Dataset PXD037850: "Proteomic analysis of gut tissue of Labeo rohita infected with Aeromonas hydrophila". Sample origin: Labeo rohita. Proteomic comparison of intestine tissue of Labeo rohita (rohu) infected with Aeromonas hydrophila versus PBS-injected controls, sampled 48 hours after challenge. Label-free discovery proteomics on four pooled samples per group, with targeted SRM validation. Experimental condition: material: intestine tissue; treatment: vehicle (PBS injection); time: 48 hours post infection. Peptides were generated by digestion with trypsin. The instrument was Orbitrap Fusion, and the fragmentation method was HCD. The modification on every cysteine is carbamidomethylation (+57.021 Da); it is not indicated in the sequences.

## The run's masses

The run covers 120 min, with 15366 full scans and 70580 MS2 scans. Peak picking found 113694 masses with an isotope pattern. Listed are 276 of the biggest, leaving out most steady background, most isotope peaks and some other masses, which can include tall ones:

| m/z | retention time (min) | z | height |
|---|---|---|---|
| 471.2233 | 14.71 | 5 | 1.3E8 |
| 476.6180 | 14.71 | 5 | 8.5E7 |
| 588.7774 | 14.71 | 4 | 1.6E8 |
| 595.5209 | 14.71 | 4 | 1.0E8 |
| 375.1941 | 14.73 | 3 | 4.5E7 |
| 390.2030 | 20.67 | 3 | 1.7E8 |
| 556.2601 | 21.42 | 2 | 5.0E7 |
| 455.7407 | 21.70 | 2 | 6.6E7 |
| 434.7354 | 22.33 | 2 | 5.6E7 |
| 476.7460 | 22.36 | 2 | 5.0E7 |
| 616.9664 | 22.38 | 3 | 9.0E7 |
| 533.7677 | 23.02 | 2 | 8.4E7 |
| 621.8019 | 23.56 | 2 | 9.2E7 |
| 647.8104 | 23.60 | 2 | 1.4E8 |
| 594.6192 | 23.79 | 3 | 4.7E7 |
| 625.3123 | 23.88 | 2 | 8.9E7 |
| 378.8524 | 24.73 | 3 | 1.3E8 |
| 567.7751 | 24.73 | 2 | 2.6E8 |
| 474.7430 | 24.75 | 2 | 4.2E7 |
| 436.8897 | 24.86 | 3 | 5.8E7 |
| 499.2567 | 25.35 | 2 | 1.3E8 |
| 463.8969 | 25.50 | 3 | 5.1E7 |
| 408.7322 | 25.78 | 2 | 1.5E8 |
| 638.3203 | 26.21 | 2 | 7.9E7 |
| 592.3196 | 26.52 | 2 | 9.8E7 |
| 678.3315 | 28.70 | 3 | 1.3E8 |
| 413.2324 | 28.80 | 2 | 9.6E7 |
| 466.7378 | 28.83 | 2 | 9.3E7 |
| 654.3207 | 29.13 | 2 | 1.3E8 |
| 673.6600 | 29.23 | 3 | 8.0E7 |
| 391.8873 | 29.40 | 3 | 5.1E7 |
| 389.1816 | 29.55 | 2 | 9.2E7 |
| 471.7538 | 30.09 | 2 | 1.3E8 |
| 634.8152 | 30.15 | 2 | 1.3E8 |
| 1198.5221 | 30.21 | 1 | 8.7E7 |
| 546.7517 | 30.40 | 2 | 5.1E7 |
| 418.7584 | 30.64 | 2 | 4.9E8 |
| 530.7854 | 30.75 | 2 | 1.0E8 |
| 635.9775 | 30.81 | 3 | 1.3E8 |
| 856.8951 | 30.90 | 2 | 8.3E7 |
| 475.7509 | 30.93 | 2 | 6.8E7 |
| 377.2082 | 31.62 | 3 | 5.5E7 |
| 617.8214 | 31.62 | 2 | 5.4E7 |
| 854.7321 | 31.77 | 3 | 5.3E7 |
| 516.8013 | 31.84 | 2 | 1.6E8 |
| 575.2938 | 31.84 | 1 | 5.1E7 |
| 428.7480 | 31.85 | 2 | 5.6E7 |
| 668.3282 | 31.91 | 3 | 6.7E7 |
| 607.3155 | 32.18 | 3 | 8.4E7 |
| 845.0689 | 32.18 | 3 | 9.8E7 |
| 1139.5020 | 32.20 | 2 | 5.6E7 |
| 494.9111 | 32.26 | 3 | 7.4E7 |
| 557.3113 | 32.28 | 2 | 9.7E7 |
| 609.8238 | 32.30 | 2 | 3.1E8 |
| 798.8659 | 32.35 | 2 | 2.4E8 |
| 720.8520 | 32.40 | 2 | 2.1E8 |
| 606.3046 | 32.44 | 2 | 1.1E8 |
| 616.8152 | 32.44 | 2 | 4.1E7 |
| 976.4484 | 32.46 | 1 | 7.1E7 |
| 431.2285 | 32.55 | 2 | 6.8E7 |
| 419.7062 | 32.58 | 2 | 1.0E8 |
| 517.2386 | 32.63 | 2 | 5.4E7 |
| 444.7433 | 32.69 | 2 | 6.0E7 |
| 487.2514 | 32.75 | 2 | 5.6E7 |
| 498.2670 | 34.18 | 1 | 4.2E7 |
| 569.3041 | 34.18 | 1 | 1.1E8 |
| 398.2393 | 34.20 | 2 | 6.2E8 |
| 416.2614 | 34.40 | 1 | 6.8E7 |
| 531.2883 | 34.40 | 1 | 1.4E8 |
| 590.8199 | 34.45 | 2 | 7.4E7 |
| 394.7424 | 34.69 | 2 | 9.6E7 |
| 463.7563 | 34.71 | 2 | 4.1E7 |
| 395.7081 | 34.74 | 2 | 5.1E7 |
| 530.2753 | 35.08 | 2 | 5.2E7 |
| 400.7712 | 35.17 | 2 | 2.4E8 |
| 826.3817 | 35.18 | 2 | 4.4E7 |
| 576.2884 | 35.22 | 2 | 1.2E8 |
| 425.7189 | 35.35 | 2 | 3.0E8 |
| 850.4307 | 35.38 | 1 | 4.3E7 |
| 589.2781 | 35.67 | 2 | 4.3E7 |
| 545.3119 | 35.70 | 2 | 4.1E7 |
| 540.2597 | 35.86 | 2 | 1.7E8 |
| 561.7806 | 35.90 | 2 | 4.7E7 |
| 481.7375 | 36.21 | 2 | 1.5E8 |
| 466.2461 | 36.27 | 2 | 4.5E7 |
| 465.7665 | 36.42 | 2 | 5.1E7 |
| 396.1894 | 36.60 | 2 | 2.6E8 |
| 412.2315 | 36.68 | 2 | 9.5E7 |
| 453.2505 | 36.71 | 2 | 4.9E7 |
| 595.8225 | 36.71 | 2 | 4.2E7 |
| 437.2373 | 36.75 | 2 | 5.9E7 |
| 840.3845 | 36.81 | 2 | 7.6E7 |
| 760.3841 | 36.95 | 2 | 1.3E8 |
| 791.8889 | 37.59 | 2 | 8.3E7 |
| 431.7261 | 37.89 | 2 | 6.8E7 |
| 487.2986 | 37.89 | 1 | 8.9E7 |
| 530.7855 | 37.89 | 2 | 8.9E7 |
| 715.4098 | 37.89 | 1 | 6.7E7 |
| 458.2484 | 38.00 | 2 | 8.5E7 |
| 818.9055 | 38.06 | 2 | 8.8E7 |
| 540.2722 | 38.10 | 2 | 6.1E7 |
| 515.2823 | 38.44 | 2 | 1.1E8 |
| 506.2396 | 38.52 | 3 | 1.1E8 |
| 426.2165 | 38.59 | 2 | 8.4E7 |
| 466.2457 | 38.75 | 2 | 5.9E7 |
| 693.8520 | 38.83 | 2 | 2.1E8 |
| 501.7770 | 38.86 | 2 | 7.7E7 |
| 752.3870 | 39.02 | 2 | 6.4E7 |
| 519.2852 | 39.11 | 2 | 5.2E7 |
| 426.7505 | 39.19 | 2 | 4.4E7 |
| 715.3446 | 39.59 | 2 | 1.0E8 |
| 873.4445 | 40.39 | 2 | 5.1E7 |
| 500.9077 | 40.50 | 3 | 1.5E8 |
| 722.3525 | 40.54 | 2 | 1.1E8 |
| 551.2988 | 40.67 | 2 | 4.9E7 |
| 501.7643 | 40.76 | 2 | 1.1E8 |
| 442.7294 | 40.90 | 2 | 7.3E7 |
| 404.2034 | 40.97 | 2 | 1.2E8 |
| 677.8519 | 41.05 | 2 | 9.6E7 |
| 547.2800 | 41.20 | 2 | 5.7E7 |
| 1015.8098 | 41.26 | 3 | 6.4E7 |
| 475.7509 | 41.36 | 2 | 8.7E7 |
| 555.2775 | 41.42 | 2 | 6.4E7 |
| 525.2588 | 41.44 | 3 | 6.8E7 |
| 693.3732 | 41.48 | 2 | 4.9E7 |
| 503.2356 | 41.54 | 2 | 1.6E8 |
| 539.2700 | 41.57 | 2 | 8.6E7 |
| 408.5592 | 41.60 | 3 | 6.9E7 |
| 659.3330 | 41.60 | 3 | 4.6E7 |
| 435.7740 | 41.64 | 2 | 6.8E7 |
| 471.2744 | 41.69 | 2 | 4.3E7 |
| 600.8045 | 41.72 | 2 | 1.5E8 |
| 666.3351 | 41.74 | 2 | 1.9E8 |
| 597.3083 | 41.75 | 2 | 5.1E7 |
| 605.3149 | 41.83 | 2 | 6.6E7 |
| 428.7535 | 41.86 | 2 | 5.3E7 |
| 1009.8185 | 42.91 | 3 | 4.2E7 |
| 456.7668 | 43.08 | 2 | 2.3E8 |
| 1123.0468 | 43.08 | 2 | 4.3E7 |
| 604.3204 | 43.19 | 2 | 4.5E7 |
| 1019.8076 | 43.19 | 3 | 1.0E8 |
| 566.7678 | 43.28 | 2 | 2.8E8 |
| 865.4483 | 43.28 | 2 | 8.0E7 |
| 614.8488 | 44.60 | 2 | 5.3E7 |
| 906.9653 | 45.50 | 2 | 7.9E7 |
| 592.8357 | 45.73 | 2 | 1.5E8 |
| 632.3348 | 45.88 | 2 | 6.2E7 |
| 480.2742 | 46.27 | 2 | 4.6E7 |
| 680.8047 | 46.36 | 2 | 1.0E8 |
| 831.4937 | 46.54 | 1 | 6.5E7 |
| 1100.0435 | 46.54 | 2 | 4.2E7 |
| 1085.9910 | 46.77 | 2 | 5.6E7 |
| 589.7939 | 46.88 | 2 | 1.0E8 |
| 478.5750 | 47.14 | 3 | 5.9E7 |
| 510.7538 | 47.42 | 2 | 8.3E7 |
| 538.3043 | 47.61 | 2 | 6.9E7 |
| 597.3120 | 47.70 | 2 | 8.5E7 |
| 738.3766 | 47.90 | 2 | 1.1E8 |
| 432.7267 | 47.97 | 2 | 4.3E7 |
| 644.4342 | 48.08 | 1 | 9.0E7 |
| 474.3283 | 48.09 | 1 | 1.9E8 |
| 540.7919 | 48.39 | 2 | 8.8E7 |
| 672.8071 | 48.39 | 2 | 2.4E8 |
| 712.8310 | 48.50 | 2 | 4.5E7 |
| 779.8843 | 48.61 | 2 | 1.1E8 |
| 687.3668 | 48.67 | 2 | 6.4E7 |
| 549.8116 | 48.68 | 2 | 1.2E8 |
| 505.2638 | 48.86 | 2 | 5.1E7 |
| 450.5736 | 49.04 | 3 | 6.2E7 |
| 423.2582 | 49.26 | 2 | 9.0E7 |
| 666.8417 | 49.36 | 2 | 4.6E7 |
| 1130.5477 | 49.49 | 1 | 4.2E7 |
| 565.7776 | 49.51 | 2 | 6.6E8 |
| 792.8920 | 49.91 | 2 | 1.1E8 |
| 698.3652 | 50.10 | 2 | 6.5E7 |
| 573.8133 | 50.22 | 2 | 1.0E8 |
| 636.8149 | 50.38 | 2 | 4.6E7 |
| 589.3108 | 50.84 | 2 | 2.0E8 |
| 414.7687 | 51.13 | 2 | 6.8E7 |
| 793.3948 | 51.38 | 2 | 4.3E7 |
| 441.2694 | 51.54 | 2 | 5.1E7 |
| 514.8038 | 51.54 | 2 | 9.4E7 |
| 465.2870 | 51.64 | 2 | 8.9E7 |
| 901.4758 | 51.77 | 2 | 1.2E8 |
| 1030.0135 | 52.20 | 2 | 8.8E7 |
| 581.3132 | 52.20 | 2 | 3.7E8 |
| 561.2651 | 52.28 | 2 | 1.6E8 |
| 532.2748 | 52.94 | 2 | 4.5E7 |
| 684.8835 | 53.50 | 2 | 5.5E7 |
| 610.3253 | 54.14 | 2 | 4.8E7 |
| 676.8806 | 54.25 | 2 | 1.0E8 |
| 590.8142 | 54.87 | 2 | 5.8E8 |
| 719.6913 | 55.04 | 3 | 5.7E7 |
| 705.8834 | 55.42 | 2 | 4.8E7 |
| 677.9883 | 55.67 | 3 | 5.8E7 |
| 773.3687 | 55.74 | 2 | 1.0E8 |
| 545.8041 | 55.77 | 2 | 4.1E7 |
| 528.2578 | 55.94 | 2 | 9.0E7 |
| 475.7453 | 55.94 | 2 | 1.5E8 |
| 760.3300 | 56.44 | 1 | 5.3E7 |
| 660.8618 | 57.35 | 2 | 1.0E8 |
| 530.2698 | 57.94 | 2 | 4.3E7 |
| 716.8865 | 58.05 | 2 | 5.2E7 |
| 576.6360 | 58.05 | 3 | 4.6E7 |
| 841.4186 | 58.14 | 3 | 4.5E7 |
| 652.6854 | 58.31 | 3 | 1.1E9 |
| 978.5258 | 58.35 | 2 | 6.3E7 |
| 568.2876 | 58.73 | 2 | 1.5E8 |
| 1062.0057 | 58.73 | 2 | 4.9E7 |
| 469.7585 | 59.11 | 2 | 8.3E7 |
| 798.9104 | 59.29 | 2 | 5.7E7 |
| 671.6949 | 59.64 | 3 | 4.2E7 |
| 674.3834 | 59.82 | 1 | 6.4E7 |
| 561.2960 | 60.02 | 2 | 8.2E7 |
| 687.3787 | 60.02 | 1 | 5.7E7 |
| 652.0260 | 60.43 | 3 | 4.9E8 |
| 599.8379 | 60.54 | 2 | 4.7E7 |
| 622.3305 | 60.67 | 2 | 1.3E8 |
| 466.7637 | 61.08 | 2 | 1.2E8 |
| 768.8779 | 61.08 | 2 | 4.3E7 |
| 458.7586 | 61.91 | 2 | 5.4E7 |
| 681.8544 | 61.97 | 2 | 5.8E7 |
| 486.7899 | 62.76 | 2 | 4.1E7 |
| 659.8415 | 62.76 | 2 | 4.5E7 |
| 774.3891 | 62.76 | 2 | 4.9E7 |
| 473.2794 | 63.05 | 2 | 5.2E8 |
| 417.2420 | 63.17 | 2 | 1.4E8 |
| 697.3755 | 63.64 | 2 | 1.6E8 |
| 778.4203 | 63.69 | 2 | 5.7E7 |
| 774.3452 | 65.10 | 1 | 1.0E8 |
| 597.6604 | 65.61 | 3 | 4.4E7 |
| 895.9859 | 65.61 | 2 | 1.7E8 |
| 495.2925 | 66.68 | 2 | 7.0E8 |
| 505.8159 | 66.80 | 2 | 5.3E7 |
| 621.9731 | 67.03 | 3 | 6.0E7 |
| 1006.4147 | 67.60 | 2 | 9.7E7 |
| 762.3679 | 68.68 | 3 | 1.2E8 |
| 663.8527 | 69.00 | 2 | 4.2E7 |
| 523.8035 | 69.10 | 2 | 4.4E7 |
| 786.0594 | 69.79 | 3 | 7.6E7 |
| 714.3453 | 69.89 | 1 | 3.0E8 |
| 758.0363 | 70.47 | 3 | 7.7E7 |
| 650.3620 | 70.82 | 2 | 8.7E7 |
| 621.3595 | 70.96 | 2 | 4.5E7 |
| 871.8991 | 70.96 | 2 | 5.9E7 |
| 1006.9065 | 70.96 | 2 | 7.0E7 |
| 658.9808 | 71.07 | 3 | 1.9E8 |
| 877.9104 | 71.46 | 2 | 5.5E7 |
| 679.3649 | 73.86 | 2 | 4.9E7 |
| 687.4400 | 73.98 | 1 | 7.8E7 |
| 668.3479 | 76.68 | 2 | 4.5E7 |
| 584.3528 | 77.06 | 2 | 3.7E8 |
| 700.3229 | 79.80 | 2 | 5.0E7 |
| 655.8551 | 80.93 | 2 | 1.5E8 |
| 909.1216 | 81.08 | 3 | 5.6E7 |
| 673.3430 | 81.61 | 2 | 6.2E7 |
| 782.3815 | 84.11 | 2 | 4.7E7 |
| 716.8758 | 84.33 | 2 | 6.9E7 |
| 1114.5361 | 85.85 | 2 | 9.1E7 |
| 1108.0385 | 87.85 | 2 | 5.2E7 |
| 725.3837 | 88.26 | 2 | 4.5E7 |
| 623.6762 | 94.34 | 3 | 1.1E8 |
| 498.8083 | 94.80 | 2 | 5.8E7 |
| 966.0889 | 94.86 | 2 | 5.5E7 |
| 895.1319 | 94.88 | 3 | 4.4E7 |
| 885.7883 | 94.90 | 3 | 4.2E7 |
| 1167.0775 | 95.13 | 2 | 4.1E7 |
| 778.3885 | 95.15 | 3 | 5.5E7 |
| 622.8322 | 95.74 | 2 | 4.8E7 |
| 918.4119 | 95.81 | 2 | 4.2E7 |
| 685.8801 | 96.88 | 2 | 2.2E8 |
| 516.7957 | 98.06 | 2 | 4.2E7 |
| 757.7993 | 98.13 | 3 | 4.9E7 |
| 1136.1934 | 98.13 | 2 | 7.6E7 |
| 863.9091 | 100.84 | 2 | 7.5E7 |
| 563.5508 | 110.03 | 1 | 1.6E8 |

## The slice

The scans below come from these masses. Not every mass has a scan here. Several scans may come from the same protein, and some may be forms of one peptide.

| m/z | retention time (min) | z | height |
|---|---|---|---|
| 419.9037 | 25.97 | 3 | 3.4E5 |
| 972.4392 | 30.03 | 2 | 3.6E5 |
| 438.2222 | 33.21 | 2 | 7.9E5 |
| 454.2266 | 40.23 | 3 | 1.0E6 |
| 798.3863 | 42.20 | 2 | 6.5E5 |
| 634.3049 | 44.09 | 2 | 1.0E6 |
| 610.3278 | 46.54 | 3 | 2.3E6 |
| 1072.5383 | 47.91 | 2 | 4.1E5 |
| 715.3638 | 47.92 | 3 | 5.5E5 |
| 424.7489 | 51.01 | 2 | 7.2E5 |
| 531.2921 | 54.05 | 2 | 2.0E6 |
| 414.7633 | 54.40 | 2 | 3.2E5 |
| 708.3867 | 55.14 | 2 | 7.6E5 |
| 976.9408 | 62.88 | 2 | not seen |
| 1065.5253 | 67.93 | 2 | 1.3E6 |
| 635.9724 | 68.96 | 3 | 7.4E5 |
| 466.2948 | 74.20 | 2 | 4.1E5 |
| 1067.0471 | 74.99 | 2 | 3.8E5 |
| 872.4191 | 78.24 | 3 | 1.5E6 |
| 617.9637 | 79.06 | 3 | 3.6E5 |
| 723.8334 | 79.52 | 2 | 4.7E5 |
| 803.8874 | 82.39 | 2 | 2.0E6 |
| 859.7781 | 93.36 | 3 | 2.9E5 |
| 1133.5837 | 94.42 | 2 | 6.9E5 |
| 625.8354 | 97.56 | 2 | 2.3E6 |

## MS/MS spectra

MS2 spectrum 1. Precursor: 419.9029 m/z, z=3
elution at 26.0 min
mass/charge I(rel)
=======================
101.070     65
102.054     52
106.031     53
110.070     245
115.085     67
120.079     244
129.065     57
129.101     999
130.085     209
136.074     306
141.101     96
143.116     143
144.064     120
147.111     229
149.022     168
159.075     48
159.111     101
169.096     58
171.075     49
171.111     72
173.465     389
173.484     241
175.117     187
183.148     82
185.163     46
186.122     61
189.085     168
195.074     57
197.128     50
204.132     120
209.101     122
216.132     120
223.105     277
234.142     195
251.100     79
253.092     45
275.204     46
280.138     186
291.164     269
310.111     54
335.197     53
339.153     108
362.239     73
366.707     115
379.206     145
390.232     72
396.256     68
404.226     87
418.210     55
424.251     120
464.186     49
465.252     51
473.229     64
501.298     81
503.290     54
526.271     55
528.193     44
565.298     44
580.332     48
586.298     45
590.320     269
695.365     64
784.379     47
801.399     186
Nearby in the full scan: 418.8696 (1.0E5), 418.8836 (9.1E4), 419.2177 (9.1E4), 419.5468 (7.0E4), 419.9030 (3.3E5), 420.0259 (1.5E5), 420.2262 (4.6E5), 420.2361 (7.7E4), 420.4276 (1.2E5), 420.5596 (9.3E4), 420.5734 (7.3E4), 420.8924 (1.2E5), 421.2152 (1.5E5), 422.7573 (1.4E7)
Ranking:
1) AHAVFQEISKK (95%)
Interpreted peaks: 129.101 y1-H2O, 110.070 imm. H, 120.079 imm. F, 147.111 y1, 130.085 y1-NH3, 280.138 b3, 379.206 b4, 209.101 b2, 362.239 y3, 101.070 imm. Q, 526.271 b5, 102.054 imm. E, 275.204 y2

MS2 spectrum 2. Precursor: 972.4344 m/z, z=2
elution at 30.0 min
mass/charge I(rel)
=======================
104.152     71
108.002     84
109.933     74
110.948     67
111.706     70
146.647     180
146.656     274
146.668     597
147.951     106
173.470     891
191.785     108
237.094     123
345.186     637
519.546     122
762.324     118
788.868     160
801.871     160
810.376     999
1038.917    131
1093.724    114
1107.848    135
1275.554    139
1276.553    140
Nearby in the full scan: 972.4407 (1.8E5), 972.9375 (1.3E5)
Ranking: unassigned

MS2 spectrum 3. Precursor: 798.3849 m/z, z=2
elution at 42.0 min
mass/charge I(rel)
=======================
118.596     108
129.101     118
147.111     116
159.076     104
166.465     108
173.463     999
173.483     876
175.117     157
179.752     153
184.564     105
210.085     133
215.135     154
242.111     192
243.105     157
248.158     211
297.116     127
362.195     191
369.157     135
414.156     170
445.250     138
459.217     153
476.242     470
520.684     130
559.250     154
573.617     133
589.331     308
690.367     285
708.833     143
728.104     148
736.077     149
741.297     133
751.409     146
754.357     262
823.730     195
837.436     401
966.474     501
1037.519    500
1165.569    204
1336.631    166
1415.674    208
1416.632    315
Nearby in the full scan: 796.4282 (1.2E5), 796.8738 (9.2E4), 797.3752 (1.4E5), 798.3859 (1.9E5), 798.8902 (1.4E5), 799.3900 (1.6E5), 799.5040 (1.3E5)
Ranking:
1) GTTGNQAEFTINNTK (99%)
Interpreted peaks: 966.474 y8, 1037.519 y9, 476.242 y4, 837.436 y7, 589.331 y5, 690.367 y6, 248.158 y2, 1165.569 y10, 242.111 b3-H2O, 362.195 y3, 414.156 b5-NH3, 1336.631 y12, 243.105 NQ internal, 559.250 b6, 215.135 TI internal, 459.217 y4-NH3, 741.297 b8-H2O, 129.101 y1-H2O, 147.111 y1, 159.076 b2

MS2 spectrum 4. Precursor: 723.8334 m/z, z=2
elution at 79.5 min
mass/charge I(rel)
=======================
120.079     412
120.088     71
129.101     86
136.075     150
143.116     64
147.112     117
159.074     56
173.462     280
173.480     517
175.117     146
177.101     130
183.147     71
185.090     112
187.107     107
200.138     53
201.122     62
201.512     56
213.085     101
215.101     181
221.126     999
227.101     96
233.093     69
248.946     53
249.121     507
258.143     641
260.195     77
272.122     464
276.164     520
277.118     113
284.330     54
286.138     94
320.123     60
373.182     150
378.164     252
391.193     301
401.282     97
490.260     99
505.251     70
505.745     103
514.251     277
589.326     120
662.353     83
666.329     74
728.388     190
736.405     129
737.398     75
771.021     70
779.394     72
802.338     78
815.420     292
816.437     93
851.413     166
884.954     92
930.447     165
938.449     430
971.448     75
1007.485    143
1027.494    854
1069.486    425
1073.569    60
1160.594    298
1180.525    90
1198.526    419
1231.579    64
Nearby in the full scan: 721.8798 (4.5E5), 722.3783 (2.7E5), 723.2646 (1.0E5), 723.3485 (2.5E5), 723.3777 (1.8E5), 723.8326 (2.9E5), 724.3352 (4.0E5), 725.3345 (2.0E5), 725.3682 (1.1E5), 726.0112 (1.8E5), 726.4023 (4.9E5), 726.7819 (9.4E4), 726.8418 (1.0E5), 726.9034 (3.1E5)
Ranking:
1) TFEMSDFVVDTR (99%)
Interpreted peaks: 221.126 a2, 276.164 y2, 249.121 b2, 938.449 y8, 1069.486 y9, 1198.526 y10, 120.079 imm. F, 391.193 y3, 378.164 b3, 215.101 VD internal, 851.413 y7, 373.182 y3-H2O, 175.117 y1, 589.326 y5, 277.118 FE internal, 187.107 VD-CO internal, 490.260 y4, 1180.525 y10-H2O

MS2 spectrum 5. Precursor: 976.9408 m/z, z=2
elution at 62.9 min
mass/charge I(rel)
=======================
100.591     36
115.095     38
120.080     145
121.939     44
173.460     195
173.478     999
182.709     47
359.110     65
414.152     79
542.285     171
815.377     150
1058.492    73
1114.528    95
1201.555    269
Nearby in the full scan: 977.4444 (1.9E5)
Ranking:
1) ESFSDSVSGELSADPNSPK (60%)
Interpreted peaks: 1201.555 y12, 542.285 y5, 815.377 y8, 120.080 imm. F, 1114.528 y11

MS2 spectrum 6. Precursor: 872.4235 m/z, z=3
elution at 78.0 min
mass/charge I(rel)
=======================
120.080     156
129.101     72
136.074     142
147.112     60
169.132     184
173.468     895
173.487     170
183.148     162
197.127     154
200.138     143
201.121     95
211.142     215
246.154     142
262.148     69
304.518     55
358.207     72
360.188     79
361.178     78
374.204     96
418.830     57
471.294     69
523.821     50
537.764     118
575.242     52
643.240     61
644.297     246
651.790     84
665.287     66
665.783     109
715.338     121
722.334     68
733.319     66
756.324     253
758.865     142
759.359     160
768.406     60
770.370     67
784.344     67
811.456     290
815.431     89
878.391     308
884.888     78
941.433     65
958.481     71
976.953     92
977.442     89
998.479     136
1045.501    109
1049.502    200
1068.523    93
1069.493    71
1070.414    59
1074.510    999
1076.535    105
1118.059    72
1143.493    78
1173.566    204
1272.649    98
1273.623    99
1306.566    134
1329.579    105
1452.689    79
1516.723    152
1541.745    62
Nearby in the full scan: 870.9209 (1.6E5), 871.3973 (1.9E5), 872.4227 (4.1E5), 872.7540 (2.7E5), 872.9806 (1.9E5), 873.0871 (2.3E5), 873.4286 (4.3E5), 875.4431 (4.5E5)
Ranking:
1) FNDEHIPESPYLVPVYAPADDAR (90%)
Interpreted peaks: 1074.510 y10, 878.391 y8, 756.324 b6, 644.297 y6, 1173.566 y11, 120.080 imm. F, 136.074 imm. Y, 246.154 y2, 715.338 y7, 537.764 y10++, 1329.579 b11, 374.204 PYL internal, 977.442 y9, 360.188 PVY internal, 361.178 y3, 665.287 b11++, 643.240 b5, 575.242 b10-NH3++

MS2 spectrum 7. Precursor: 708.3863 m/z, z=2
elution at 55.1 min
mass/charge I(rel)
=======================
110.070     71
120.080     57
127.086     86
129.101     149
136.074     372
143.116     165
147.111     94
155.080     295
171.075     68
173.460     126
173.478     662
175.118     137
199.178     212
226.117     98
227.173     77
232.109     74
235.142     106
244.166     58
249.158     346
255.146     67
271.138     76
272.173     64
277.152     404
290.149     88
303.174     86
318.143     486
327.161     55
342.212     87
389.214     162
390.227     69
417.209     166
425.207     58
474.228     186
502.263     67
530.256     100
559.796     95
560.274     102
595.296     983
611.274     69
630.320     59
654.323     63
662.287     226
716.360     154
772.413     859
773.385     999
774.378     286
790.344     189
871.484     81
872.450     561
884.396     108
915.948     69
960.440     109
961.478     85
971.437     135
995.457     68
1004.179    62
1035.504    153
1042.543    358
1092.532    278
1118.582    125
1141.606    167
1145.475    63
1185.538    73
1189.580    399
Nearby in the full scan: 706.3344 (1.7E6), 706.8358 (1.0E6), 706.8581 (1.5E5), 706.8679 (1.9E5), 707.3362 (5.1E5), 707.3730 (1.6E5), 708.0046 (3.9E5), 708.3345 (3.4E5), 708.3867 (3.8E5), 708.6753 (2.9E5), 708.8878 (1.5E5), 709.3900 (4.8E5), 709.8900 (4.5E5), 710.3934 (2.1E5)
Ranking:
1) ILPGYVGGVQEGAR (99%)
Interpreted peaks: 773.385 y8, 595.296 y12++, 872.450 y9, 318.143 PGY internal, 1189.580 y12, 136.074 imm. Y, 1092.532 y11, 199.178 a2, 474.228 PGYVG internal, 417.209 PGYV internal, 716.360 y7, 1035.504 y10, 175.118 y1, 560.274 y5, 303.174 y3, 227.173 b2

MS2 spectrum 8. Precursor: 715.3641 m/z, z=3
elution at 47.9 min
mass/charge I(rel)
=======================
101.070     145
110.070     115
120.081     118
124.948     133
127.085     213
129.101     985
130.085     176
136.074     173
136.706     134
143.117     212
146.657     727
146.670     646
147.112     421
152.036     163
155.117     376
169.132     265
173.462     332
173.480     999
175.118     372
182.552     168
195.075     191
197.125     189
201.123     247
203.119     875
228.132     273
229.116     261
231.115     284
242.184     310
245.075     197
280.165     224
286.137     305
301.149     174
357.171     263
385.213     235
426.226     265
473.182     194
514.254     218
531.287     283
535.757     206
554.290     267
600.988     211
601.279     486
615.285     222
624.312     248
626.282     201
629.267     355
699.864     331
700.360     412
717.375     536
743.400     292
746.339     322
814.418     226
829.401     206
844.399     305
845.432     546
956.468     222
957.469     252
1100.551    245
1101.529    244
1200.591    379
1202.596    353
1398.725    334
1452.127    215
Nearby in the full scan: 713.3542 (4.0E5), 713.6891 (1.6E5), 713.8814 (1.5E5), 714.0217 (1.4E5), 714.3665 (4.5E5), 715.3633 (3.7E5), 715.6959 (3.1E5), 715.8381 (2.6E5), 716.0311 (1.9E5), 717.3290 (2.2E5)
Ranking:
1) VMATDEVPVTQQQSVQQQK (90%)
Interpreted peaks: 129.101 y1-H2O, 203.119 a2, 845.432 y7, 717.375 y6, 147.112 y1, 700.360 y6-NH3, 629.267 b6-H2O, 1202.596 y10, 1398.725 y12, 699.864 y12++, 746.339 b7, 231.115 b2, 531.287 y4, 554.290 PVTQQ internal, 957.469 y17++, 385.213 y3-H2O, 956.468 y8-NH3, 514.254 y4-NH3, 130.085 y1-NH3, 101.070 imm. Q

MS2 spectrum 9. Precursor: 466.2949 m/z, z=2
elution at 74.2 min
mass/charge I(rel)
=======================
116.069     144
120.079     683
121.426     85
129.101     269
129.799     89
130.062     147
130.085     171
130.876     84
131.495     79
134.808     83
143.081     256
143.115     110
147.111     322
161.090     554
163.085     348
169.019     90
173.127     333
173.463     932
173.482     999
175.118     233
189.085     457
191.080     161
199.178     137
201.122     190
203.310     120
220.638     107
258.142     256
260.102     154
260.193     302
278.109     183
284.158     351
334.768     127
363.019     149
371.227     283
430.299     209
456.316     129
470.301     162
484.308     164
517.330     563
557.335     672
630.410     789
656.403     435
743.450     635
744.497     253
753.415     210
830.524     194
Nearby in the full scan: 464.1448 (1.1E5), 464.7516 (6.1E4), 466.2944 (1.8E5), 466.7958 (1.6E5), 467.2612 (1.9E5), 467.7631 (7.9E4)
Ranking:
1) TSLLSGLLK (99%)
Interpreted peaks: 630.410 y6, 517.330 y5, 161.090 a2, 189.085 b2, 284.158 b3-H2O, 147.111 y1, 260.193 y2, 371.227 LLSG internal, 129.101 y1-H2O, 258.142 LSG internal, 430.299 y4, 830.524 y8, 130.085 y1-NH3

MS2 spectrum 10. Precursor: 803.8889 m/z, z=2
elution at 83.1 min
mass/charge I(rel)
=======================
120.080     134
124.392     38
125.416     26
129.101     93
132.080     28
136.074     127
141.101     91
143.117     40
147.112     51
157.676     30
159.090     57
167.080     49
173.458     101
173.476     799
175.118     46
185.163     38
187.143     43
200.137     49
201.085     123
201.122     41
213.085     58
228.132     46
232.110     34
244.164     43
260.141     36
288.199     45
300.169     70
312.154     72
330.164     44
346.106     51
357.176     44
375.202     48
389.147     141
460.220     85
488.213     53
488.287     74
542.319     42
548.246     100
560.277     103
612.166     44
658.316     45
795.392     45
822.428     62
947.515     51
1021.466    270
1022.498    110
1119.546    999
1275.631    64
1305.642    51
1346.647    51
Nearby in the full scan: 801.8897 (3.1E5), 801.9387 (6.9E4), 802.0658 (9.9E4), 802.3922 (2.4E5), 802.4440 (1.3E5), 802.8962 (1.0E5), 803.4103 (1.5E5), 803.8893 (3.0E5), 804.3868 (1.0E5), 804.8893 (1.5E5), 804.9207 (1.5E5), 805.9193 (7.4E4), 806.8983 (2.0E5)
Ranking:
1) AEMGVPAEFNVWTR (99%)
Interpreted peaks: 1119.546 y9, 389.147 b4, 120.080 imm. F, 201.085 b2, 1022.498 y8, 560.277 y9++, 460.220 a5, 1275.631 y11, 822.428 y6, 159.090 imm. W, 488.213 b5, 175.118 y1, 658.316 y5-NH3

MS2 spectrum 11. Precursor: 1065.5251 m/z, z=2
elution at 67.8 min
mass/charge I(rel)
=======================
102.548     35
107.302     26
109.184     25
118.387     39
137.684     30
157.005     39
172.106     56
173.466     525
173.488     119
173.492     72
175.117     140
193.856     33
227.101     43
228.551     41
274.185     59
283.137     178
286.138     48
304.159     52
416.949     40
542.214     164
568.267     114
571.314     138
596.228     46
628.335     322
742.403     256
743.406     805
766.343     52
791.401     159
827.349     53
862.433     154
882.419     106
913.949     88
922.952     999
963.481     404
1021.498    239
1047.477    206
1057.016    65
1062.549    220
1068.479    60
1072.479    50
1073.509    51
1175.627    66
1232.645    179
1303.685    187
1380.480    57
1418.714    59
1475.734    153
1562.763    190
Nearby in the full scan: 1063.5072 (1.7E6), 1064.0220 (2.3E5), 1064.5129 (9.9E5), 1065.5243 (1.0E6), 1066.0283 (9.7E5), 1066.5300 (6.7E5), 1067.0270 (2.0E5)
Ranking:
1) VGEPGQSGDAGLVTAYGPGLER (99%)
Interpreted peaks: 922.952 y19++, 963.481 y9, 628.335 y6, 1062.549 y10, 1562.763 y16, 1303.685 y13, 1232.645 y12, 283.137 PGQ internal, 542.214 PGQSGD internal, 791.401 y7, 862.433 y8, 1475.734 y15, 175.117 y1, 571.314 y5, 568.267 b6, 913.949 y19-H2O++, 1175.627 y11, 1068.479 b12, 1418.714 y14, 827.349 b9, 304.159 y2, 286.138 b3, 227.101 EP internal

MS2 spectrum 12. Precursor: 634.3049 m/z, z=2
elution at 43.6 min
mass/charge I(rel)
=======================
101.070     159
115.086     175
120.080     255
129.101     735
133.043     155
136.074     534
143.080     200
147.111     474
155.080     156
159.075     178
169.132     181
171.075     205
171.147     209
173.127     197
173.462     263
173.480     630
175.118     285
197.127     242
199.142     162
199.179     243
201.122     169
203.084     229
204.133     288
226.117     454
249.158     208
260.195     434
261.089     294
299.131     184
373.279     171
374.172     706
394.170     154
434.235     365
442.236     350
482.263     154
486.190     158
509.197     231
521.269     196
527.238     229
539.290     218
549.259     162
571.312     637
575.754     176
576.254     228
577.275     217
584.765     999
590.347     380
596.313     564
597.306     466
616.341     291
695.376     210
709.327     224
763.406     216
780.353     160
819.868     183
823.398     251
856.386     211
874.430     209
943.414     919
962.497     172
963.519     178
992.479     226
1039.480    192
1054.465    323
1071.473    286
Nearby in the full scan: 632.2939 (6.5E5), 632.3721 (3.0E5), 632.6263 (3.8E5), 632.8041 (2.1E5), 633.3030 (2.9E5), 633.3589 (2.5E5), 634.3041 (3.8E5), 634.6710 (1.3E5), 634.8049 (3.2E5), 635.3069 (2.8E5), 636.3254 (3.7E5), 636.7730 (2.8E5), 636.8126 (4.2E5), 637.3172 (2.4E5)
Ranking:
1) VPQSFTVDCSK (99%)
Interpreted peaks: 584.765 y10++, 943.414 y8, 129.101 y1-H2O, 147.111 y1, 1054.465 y9-NH3, 1071.473 y9, 120.080 imm. F, 197.127 b2, 509.197 y4, 527.238 y9-H2O++, 576.254 y10-NH3++, 709.327 y6, 856.386 y7, 874.430 b8, 169.132 a2, 575.754 y10-H2O++, 101.070 imm. Q, 133.043 imm. C(cam), 394.170 y3

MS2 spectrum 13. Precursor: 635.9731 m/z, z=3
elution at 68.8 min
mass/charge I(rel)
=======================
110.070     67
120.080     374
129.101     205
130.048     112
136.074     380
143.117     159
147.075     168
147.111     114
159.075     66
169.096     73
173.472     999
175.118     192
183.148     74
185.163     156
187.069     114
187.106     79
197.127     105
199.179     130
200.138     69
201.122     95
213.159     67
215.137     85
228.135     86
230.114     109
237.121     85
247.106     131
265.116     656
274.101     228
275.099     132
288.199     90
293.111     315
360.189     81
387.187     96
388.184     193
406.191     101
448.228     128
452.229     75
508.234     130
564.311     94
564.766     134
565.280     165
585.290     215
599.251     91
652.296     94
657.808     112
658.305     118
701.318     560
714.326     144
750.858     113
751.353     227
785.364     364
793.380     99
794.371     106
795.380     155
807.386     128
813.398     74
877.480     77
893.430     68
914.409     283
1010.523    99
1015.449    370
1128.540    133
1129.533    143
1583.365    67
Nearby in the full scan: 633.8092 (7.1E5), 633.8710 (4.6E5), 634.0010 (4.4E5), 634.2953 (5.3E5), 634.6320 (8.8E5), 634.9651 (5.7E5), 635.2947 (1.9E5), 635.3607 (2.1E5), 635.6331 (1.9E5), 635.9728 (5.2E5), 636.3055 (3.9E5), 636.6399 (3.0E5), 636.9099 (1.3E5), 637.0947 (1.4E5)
Ranking:
1) EYLVSGELTEAEHCLR (99%)
Interpreted peaks: 265.116 a2, 701.318 y12++, 136.074 imm. Y, 1015.449 y8, 785.364 y6, 293.111 b2, 914.409 y7, 274.101 SGE internal, 585.290 y4, 388.184 b3-H2O, 175.118 y1, 185.163 LV-CO internal, 714.326 y5, 564.766 y9++, 1128.540 y9, 275.099 b2-H2O, 508.234 y8++, 807.386 y14++, 448.228 y3, 658.305 y11++ 13C, 187.069 GE internal, 750.858 y13++, 657.808 y11++, 197.127 LT-H2O internal, 406.191 b3, 288.199 y2, 215.137 LT internal, 187.106 VS internal, 169.096 VS-H2O internal, 213.159 LV internal, 110.070 imm. H, 159.075 GE-CO internal

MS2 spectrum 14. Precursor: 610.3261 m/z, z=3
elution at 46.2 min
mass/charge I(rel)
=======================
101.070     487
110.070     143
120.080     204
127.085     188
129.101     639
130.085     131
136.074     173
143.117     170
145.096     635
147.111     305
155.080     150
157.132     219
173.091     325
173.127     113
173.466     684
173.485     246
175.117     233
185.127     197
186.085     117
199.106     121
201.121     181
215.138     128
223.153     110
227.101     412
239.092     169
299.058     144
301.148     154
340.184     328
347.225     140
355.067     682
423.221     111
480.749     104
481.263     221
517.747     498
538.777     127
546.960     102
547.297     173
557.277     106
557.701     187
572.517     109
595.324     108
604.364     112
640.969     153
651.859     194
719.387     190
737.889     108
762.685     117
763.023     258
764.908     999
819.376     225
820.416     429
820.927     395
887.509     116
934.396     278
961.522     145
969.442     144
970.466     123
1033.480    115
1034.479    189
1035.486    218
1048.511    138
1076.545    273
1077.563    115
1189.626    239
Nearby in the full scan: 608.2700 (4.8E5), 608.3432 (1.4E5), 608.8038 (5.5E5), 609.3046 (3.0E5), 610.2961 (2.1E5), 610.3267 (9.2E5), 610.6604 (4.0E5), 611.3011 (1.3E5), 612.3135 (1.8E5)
Ranking:
1) TAQPEIIDNKDGTVTVK (99%)
Interpreted peaks: 764.908 y14++, 129.101 y1-H2O, 145.096 a2, 101.070 imm. Q, 820.416 y15-NH3++, 340.184 PEI internal, 173.091 b2, 147.111 y1, 1076.545 y10, 1189.626 y11, 481.263 y9++, 651.859 y12++, 719.387 y7, 301.148 b3, 155.080 b2-H2O, 961.522 y9, 347.225 y3, 130.085 y1-NH3, 215.138 y4-NH3++, 538.777 y10++, 604.364 y6, 595.324 y11++

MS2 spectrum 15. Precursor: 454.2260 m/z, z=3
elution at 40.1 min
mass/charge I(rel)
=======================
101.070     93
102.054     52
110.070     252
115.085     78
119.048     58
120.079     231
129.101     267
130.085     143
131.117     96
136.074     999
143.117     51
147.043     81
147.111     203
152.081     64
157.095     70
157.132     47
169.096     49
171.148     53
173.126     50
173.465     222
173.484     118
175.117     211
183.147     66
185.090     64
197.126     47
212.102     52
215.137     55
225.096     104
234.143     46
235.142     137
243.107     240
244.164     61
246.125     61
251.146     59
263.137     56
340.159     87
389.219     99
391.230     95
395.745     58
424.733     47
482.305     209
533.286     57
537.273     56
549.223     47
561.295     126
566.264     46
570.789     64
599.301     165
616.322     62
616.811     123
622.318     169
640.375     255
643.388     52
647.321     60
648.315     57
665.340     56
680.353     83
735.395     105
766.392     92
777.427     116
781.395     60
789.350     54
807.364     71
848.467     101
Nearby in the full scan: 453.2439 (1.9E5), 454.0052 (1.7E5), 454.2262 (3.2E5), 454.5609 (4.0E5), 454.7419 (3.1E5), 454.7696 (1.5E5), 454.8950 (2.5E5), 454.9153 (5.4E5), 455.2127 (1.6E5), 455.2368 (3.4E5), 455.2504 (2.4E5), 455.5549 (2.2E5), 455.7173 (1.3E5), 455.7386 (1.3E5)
Ranking:
1) YGGPNHISGSPFK (99%)
Interpreted peaks: 136.074 imm. Y, 129.101 y1-H2O, 110.070 imm. H, 120.079 imm. F, 147.111 y1, 622.318 y6, 599.301 y12++, 130.085 y1-NH3, 735.395 y7, 391.230 y3, 570.789 y11++, 212.102 GGP internal

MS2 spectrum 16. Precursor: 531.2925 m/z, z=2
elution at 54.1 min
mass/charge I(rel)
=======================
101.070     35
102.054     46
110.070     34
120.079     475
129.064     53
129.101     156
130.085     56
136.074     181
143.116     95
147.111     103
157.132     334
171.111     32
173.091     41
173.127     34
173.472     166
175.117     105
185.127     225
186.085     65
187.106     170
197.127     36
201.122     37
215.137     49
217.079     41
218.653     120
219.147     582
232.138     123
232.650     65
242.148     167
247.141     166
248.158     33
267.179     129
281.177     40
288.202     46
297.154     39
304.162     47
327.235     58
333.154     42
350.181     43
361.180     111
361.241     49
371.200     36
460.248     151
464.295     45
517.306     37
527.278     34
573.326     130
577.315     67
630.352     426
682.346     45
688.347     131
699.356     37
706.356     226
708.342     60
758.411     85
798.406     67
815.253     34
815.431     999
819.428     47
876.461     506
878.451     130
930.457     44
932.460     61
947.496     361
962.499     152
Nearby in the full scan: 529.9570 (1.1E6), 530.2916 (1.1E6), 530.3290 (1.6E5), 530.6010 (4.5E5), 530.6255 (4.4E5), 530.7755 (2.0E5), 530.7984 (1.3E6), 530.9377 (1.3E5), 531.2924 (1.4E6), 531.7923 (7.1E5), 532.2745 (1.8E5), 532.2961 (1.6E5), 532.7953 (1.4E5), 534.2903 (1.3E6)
Ranking:
1) VFGQGLVEGR (99%)
Interpreted peaks: 815.431 y8, 219.147 a2, 120.079 imm. F, 630.352 y6, 247.141 b2, 962.499 y9, 460.248 y4, 573.326 y5, 232.138 y2, 361.180 y3, 175.117 y1, 143.116 GL-CO internal, 758.411 y7, 798.406 y8-NH3, 186.085 GQ internal, 304.162 b3, 102.054 imm. E, 333.154 FGQ internal, 101.070 imm. Q, 171.111 GL internal

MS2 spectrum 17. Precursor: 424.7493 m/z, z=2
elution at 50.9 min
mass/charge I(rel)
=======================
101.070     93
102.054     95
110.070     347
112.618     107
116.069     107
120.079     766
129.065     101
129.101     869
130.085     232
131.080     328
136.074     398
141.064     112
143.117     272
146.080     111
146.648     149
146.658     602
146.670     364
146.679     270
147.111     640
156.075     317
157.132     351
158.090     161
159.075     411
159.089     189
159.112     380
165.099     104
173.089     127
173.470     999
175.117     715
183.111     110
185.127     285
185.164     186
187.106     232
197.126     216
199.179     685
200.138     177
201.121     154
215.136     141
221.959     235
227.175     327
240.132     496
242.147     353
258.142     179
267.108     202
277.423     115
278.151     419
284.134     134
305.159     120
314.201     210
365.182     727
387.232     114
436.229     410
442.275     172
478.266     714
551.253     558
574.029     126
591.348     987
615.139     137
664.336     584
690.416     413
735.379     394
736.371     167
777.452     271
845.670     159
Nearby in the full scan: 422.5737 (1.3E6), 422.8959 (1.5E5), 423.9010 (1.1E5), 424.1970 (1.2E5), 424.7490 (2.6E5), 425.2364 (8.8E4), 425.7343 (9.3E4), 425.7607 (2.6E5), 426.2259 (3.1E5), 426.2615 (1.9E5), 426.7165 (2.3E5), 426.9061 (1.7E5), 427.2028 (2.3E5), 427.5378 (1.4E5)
Ranking:
1) ASVLLSMK (99%)
Interpreted peaks: 591.348 y5, 129.101 y1-H2O, 365.182 y3, 478.266 y4, 147.111 y1, 240.132 b3-H2O, 278.151 y2, 690.416 y6, 159.075 b2, 131.080 a2, 777.452 y7, 130.085 y1-NH3, 258.142 b3, 141.064 b2-H2O

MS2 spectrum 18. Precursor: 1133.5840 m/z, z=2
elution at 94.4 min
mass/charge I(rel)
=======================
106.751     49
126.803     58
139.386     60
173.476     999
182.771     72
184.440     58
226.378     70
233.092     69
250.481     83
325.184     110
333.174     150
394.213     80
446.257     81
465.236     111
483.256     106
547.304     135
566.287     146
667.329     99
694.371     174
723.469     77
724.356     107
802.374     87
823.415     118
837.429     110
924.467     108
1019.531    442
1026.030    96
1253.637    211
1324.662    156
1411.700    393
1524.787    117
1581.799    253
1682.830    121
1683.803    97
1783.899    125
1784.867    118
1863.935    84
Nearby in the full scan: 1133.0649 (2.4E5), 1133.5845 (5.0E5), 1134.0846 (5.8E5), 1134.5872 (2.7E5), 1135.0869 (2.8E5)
Ranking:
1) ASGPGLTTGLSASFPVEFTIDAK (99%)
Interpreted peaks: 1019.531 y9, 1411.700 y13, 1581.799 y15, 1253.637 y11, 694.371 y6, 1324.662 y12, 333.174 y3, 566.287 b7-H2O, 547.304 y5, 1783.899 y17, 1682.830 y16, 823.415 y7, 1524.787 y14, 465.236 b6-H2O, 325.184 GPGL internal, 837.429 b10-H2O, 924.467 b11-H2O, 724.356 b9-H2O, 483.256 b6, 667.329 b8-H2O, 1026.030 y20++, 446.257 y4

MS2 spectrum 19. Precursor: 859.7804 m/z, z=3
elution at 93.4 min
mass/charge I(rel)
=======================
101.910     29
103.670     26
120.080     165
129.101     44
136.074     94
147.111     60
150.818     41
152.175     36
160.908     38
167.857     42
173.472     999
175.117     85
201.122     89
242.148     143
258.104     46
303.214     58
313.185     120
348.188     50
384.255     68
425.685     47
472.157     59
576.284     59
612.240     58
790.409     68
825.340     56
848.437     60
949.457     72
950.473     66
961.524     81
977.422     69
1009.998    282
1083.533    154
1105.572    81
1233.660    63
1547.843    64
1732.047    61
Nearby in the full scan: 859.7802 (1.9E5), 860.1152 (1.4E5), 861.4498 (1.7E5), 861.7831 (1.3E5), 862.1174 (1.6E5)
Ranking:
1) LQAVFPSGDDPFASALITSELDKR (90%)
Interpreted peaks: 1009.998 y19++, 120.080 imm. F, 1083.533 y20++, 242.148 b2, 313.185 b3, 175.117 y1, 961.524 y8, 1547.843 y14, 848.437 y7, 303.214 y2

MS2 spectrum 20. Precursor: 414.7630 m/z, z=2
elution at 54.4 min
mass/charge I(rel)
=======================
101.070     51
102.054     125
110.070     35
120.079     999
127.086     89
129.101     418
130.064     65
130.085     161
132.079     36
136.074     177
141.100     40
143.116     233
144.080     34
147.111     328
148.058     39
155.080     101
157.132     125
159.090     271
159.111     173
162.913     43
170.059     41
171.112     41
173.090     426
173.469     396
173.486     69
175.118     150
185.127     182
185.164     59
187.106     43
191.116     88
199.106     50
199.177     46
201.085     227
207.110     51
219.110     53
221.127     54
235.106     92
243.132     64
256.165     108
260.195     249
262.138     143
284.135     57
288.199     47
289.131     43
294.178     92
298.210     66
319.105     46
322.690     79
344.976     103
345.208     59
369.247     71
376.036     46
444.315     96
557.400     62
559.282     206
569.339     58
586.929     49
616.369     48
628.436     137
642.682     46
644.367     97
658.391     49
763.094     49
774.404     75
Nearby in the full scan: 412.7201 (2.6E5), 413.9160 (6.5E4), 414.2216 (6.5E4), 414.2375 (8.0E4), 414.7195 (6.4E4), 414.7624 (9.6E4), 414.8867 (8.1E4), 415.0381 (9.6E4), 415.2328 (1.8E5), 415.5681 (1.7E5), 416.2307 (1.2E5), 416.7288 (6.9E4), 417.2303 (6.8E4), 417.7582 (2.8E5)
Ranking:
1) AEALAILK (85%)
Interpreted peaks: 173.090 a2, 129.101 y1-H2O, 147.111 y1, 260.195 y2, 201.085 b2, 130.085 y1-NH3, 628.436 y6, 102.054 imm. E, 256.165 ALA internal, 444.315 y4, 369.247 ALAI internal, 298.210 LAI internal, 557.400 y5

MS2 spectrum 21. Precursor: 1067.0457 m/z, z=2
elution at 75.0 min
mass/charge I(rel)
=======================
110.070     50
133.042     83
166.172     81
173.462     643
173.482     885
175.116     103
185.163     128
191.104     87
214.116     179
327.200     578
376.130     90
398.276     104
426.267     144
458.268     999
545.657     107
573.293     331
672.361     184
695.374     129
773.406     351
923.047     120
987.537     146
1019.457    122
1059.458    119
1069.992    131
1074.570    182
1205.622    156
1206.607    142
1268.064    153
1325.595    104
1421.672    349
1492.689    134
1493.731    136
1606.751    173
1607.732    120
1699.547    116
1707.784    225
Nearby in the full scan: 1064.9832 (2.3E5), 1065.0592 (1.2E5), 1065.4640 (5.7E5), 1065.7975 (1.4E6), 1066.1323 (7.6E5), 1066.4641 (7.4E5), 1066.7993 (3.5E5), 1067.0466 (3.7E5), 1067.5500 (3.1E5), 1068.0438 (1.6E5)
Ranking:
1) LVNVTNASEMSTLTVDPVSR (99%)
Interpreted peaks: 458.268 y4, 327.200 b3, 773.406 y7, 1421.672 y13, 573.293 y5, 672.361 y6, 1074.570 y10, 214.116 VN internal, 1606.751 y15, 987.537 y9, 426.267 b4, 185.163 a2, 175.116 y1

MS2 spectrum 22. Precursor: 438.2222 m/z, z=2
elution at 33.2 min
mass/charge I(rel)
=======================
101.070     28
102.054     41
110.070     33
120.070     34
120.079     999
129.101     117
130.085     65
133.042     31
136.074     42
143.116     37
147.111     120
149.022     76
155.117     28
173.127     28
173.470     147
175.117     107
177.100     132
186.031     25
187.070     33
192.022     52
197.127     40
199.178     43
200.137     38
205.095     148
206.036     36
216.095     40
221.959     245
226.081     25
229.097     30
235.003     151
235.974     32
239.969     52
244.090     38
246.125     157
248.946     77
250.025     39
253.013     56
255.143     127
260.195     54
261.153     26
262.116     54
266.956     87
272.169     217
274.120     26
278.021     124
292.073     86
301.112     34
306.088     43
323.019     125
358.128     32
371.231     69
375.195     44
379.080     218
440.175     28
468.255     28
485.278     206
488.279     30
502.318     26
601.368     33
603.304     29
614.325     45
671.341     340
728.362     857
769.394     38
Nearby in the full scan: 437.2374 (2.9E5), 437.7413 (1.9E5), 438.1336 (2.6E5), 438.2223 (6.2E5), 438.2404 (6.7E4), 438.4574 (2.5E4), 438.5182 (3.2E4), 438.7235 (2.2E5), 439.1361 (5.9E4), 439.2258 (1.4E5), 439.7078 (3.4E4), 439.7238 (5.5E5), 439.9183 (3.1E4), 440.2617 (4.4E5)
Ranking:
1) FGGENVPR (99%)
Interpreted peaks: 120.079 imm. F, 728.362 y7, 671.341 y6, 272.169 y2, 485.278 y4, 205.095 b2, 177.100 a2, 255.143 y2-NH3, 175.117 y1, 262.116 b3, 614.325 y5, 102.054 imm. E, 216.095 EN-CO internal, 197.127 VP internal, 244.090 EN internal, 301.112 GEN internal, 187.070 GE internal, 468.255 y4-NH3, 226.081 EN-H2O internal

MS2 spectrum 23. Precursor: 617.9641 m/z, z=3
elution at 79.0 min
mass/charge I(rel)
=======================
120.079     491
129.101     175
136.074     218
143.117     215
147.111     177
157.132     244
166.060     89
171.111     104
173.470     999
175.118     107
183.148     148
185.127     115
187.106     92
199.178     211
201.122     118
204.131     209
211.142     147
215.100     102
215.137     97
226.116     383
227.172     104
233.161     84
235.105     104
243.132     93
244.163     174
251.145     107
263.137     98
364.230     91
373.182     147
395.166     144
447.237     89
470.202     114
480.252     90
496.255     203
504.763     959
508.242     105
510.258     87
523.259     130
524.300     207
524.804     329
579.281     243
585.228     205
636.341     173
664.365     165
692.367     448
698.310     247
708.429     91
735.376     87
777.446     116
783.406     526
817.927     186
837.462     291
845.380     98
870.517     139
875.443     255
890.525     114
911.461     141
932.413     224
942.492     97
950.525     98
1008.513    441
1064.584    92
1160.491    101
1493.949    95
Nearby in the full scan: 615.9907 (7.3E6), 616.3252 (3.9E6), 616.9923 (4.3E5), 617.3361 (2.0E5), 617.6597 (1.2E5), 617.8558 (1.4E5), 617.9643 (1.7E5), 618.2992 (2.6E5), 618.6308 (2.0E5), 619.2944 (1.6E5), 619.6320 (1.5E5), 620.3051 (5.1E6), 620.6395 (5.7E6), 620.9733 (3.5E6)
Ranking:
1) AIADHALPMSFLDCYK (99%)
Interpreted peaks: 120.079 imm. F, 692.367 b7, 698.310 y5, 157.132 a2, 579.281 b6, 932.413 y7, 136.074 imm. Y, 585.228 y4, 147.111 y1, 129.101 y1-H2O, 395.166 ADHA internal, 185.127 b2, 470.202 y3, 508.242 b5, 1160.491 y9, 845.380 y6, 480.252 a5

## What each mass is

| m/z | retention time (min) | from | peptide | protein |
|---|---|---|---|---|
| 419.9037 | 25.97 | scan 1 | AHAVFQEISKK | SCP2 domain-containing protein (A0ABQ8LHN1) |
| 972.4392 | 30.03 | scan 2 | unknown | - |
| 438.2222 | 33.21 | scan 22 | FGGENVPR | Filamin-B (A0ABQ8M7X5) |
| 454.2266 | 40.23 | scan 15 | YGGPNHISGSPFK | Filamin-B (A0ABQ8M7X5) |
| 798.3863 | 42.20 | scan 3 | GTTGNQAEFTINNTK | Filamin-B (A0ABQ8M7X5) |
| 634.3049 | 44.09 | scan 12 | VPQSFTVDCSK | Filamin-B (A0ABQ8M7X5) |
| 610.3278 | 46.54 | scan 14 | TAQPEIIDNKDGTVTVK | Filamin-B (A0ABQ8M7X5) |
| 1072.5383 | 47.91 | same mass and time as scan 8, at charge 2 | VMATDEVPVTQQQSVQQQK | Filamin-B (A0ABQ8M7X5) |
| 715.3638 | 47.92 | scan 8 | VMATDEVPVTQQQSVQQQK | Filamin-B (A0ABQ8M7X5) |
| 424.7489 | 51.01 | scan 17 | ASVLLSMK | Programmed cell death protein 4 (A0A498NVT8) |
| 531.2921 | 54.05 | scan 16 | VFGQGLVEGR | Filamin-B (A0ABQ8M7X5) |
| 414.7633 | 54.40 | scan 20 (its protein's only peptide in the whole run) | AEALAILK | Unconventional myosin-XV (A0ABQ8M613) (rests on one peptide) |
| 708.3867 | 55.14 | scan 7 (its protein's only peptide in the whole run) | ILPGYVGGVQEGAR | 7-dehydrocholesterol reductase (A0A498MK08) (rests on one peptide) |
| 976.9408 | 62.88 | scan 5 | ESFSDSVSGELSADPNSPK (uncertain) | Programmed cell death protein 4 (A0A498NVT8), if the peptide is right |
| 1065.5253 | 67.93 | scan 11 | VGEPGQSGDAGLVTAYGPGLER | Filamin-B (A0ABQ8M7X5) |
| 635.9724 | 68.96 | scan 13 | EYLVSGELTEAEHCLR | Programmed cell death protein 4 (A0A498NVT8) |
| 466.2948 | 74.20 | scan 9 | TSLLSGLLK | Phenylalanine--tRNA ligase beta subunit (A0ABQ8M0N4) |
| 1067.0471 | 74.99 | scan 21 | LVNVTNASEMSTLTVDPVSR | Filamin-B (A0ABQ8M7X5) |
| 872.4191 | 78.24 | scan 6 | FNDEHIPESPYLVPVYAPADDAR | Filamin-B (A0ABQ8M7X5) |
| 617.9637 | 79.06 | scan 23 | AIADHALPMSFLDCYK | Programmed cell death protein 4 (A0A498NVT8) |
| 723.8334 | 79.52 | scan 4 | TFEMSDFVVDTR | Filamin-B (A0ABQ8M7X5) |
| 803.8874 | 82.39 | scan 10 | AEMGVPAEFNVWTR | Filamin-B (A0ABQ8M7X5) |
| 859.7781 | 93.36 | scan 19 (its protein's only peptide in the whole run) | LQAVFPSGDDPFASALITSELDKR | Multidrug and toxin extrusion protein (A0A498LJB3) (rests on one peptide) |
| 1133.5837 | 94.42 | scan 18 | ASGPGLTTGLSASFPVEFTIDAK | Filamin-B (A0ABQ8M7X5) |
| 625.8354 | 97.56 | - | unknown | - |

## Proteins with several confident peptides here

- Scans 3, 4, 6, 8, 10, 11, 12, 14, 15, 16, 18, 21 and 22: 13 peptides of Filamin-B (H4Q32_023159, A0ABQ8M7X5). These scans cover residues 1382-1392, 1465-1487, 1632-1639, 1644-1662, 1716-1732, 1952-1973, 2110-2123, 2170-2192, 2274-2310, 2355-2367 and 2375-2394 of its 2501 residues.
- Scans 13, 17 and 23: 3 peptides of Programmed cell death protein 4 (ROHU_014108, A0A498NVT8). These scans cover residues 282-297, 312-319 and 351-366 of its 492 residues. Scan 5 may belong here too.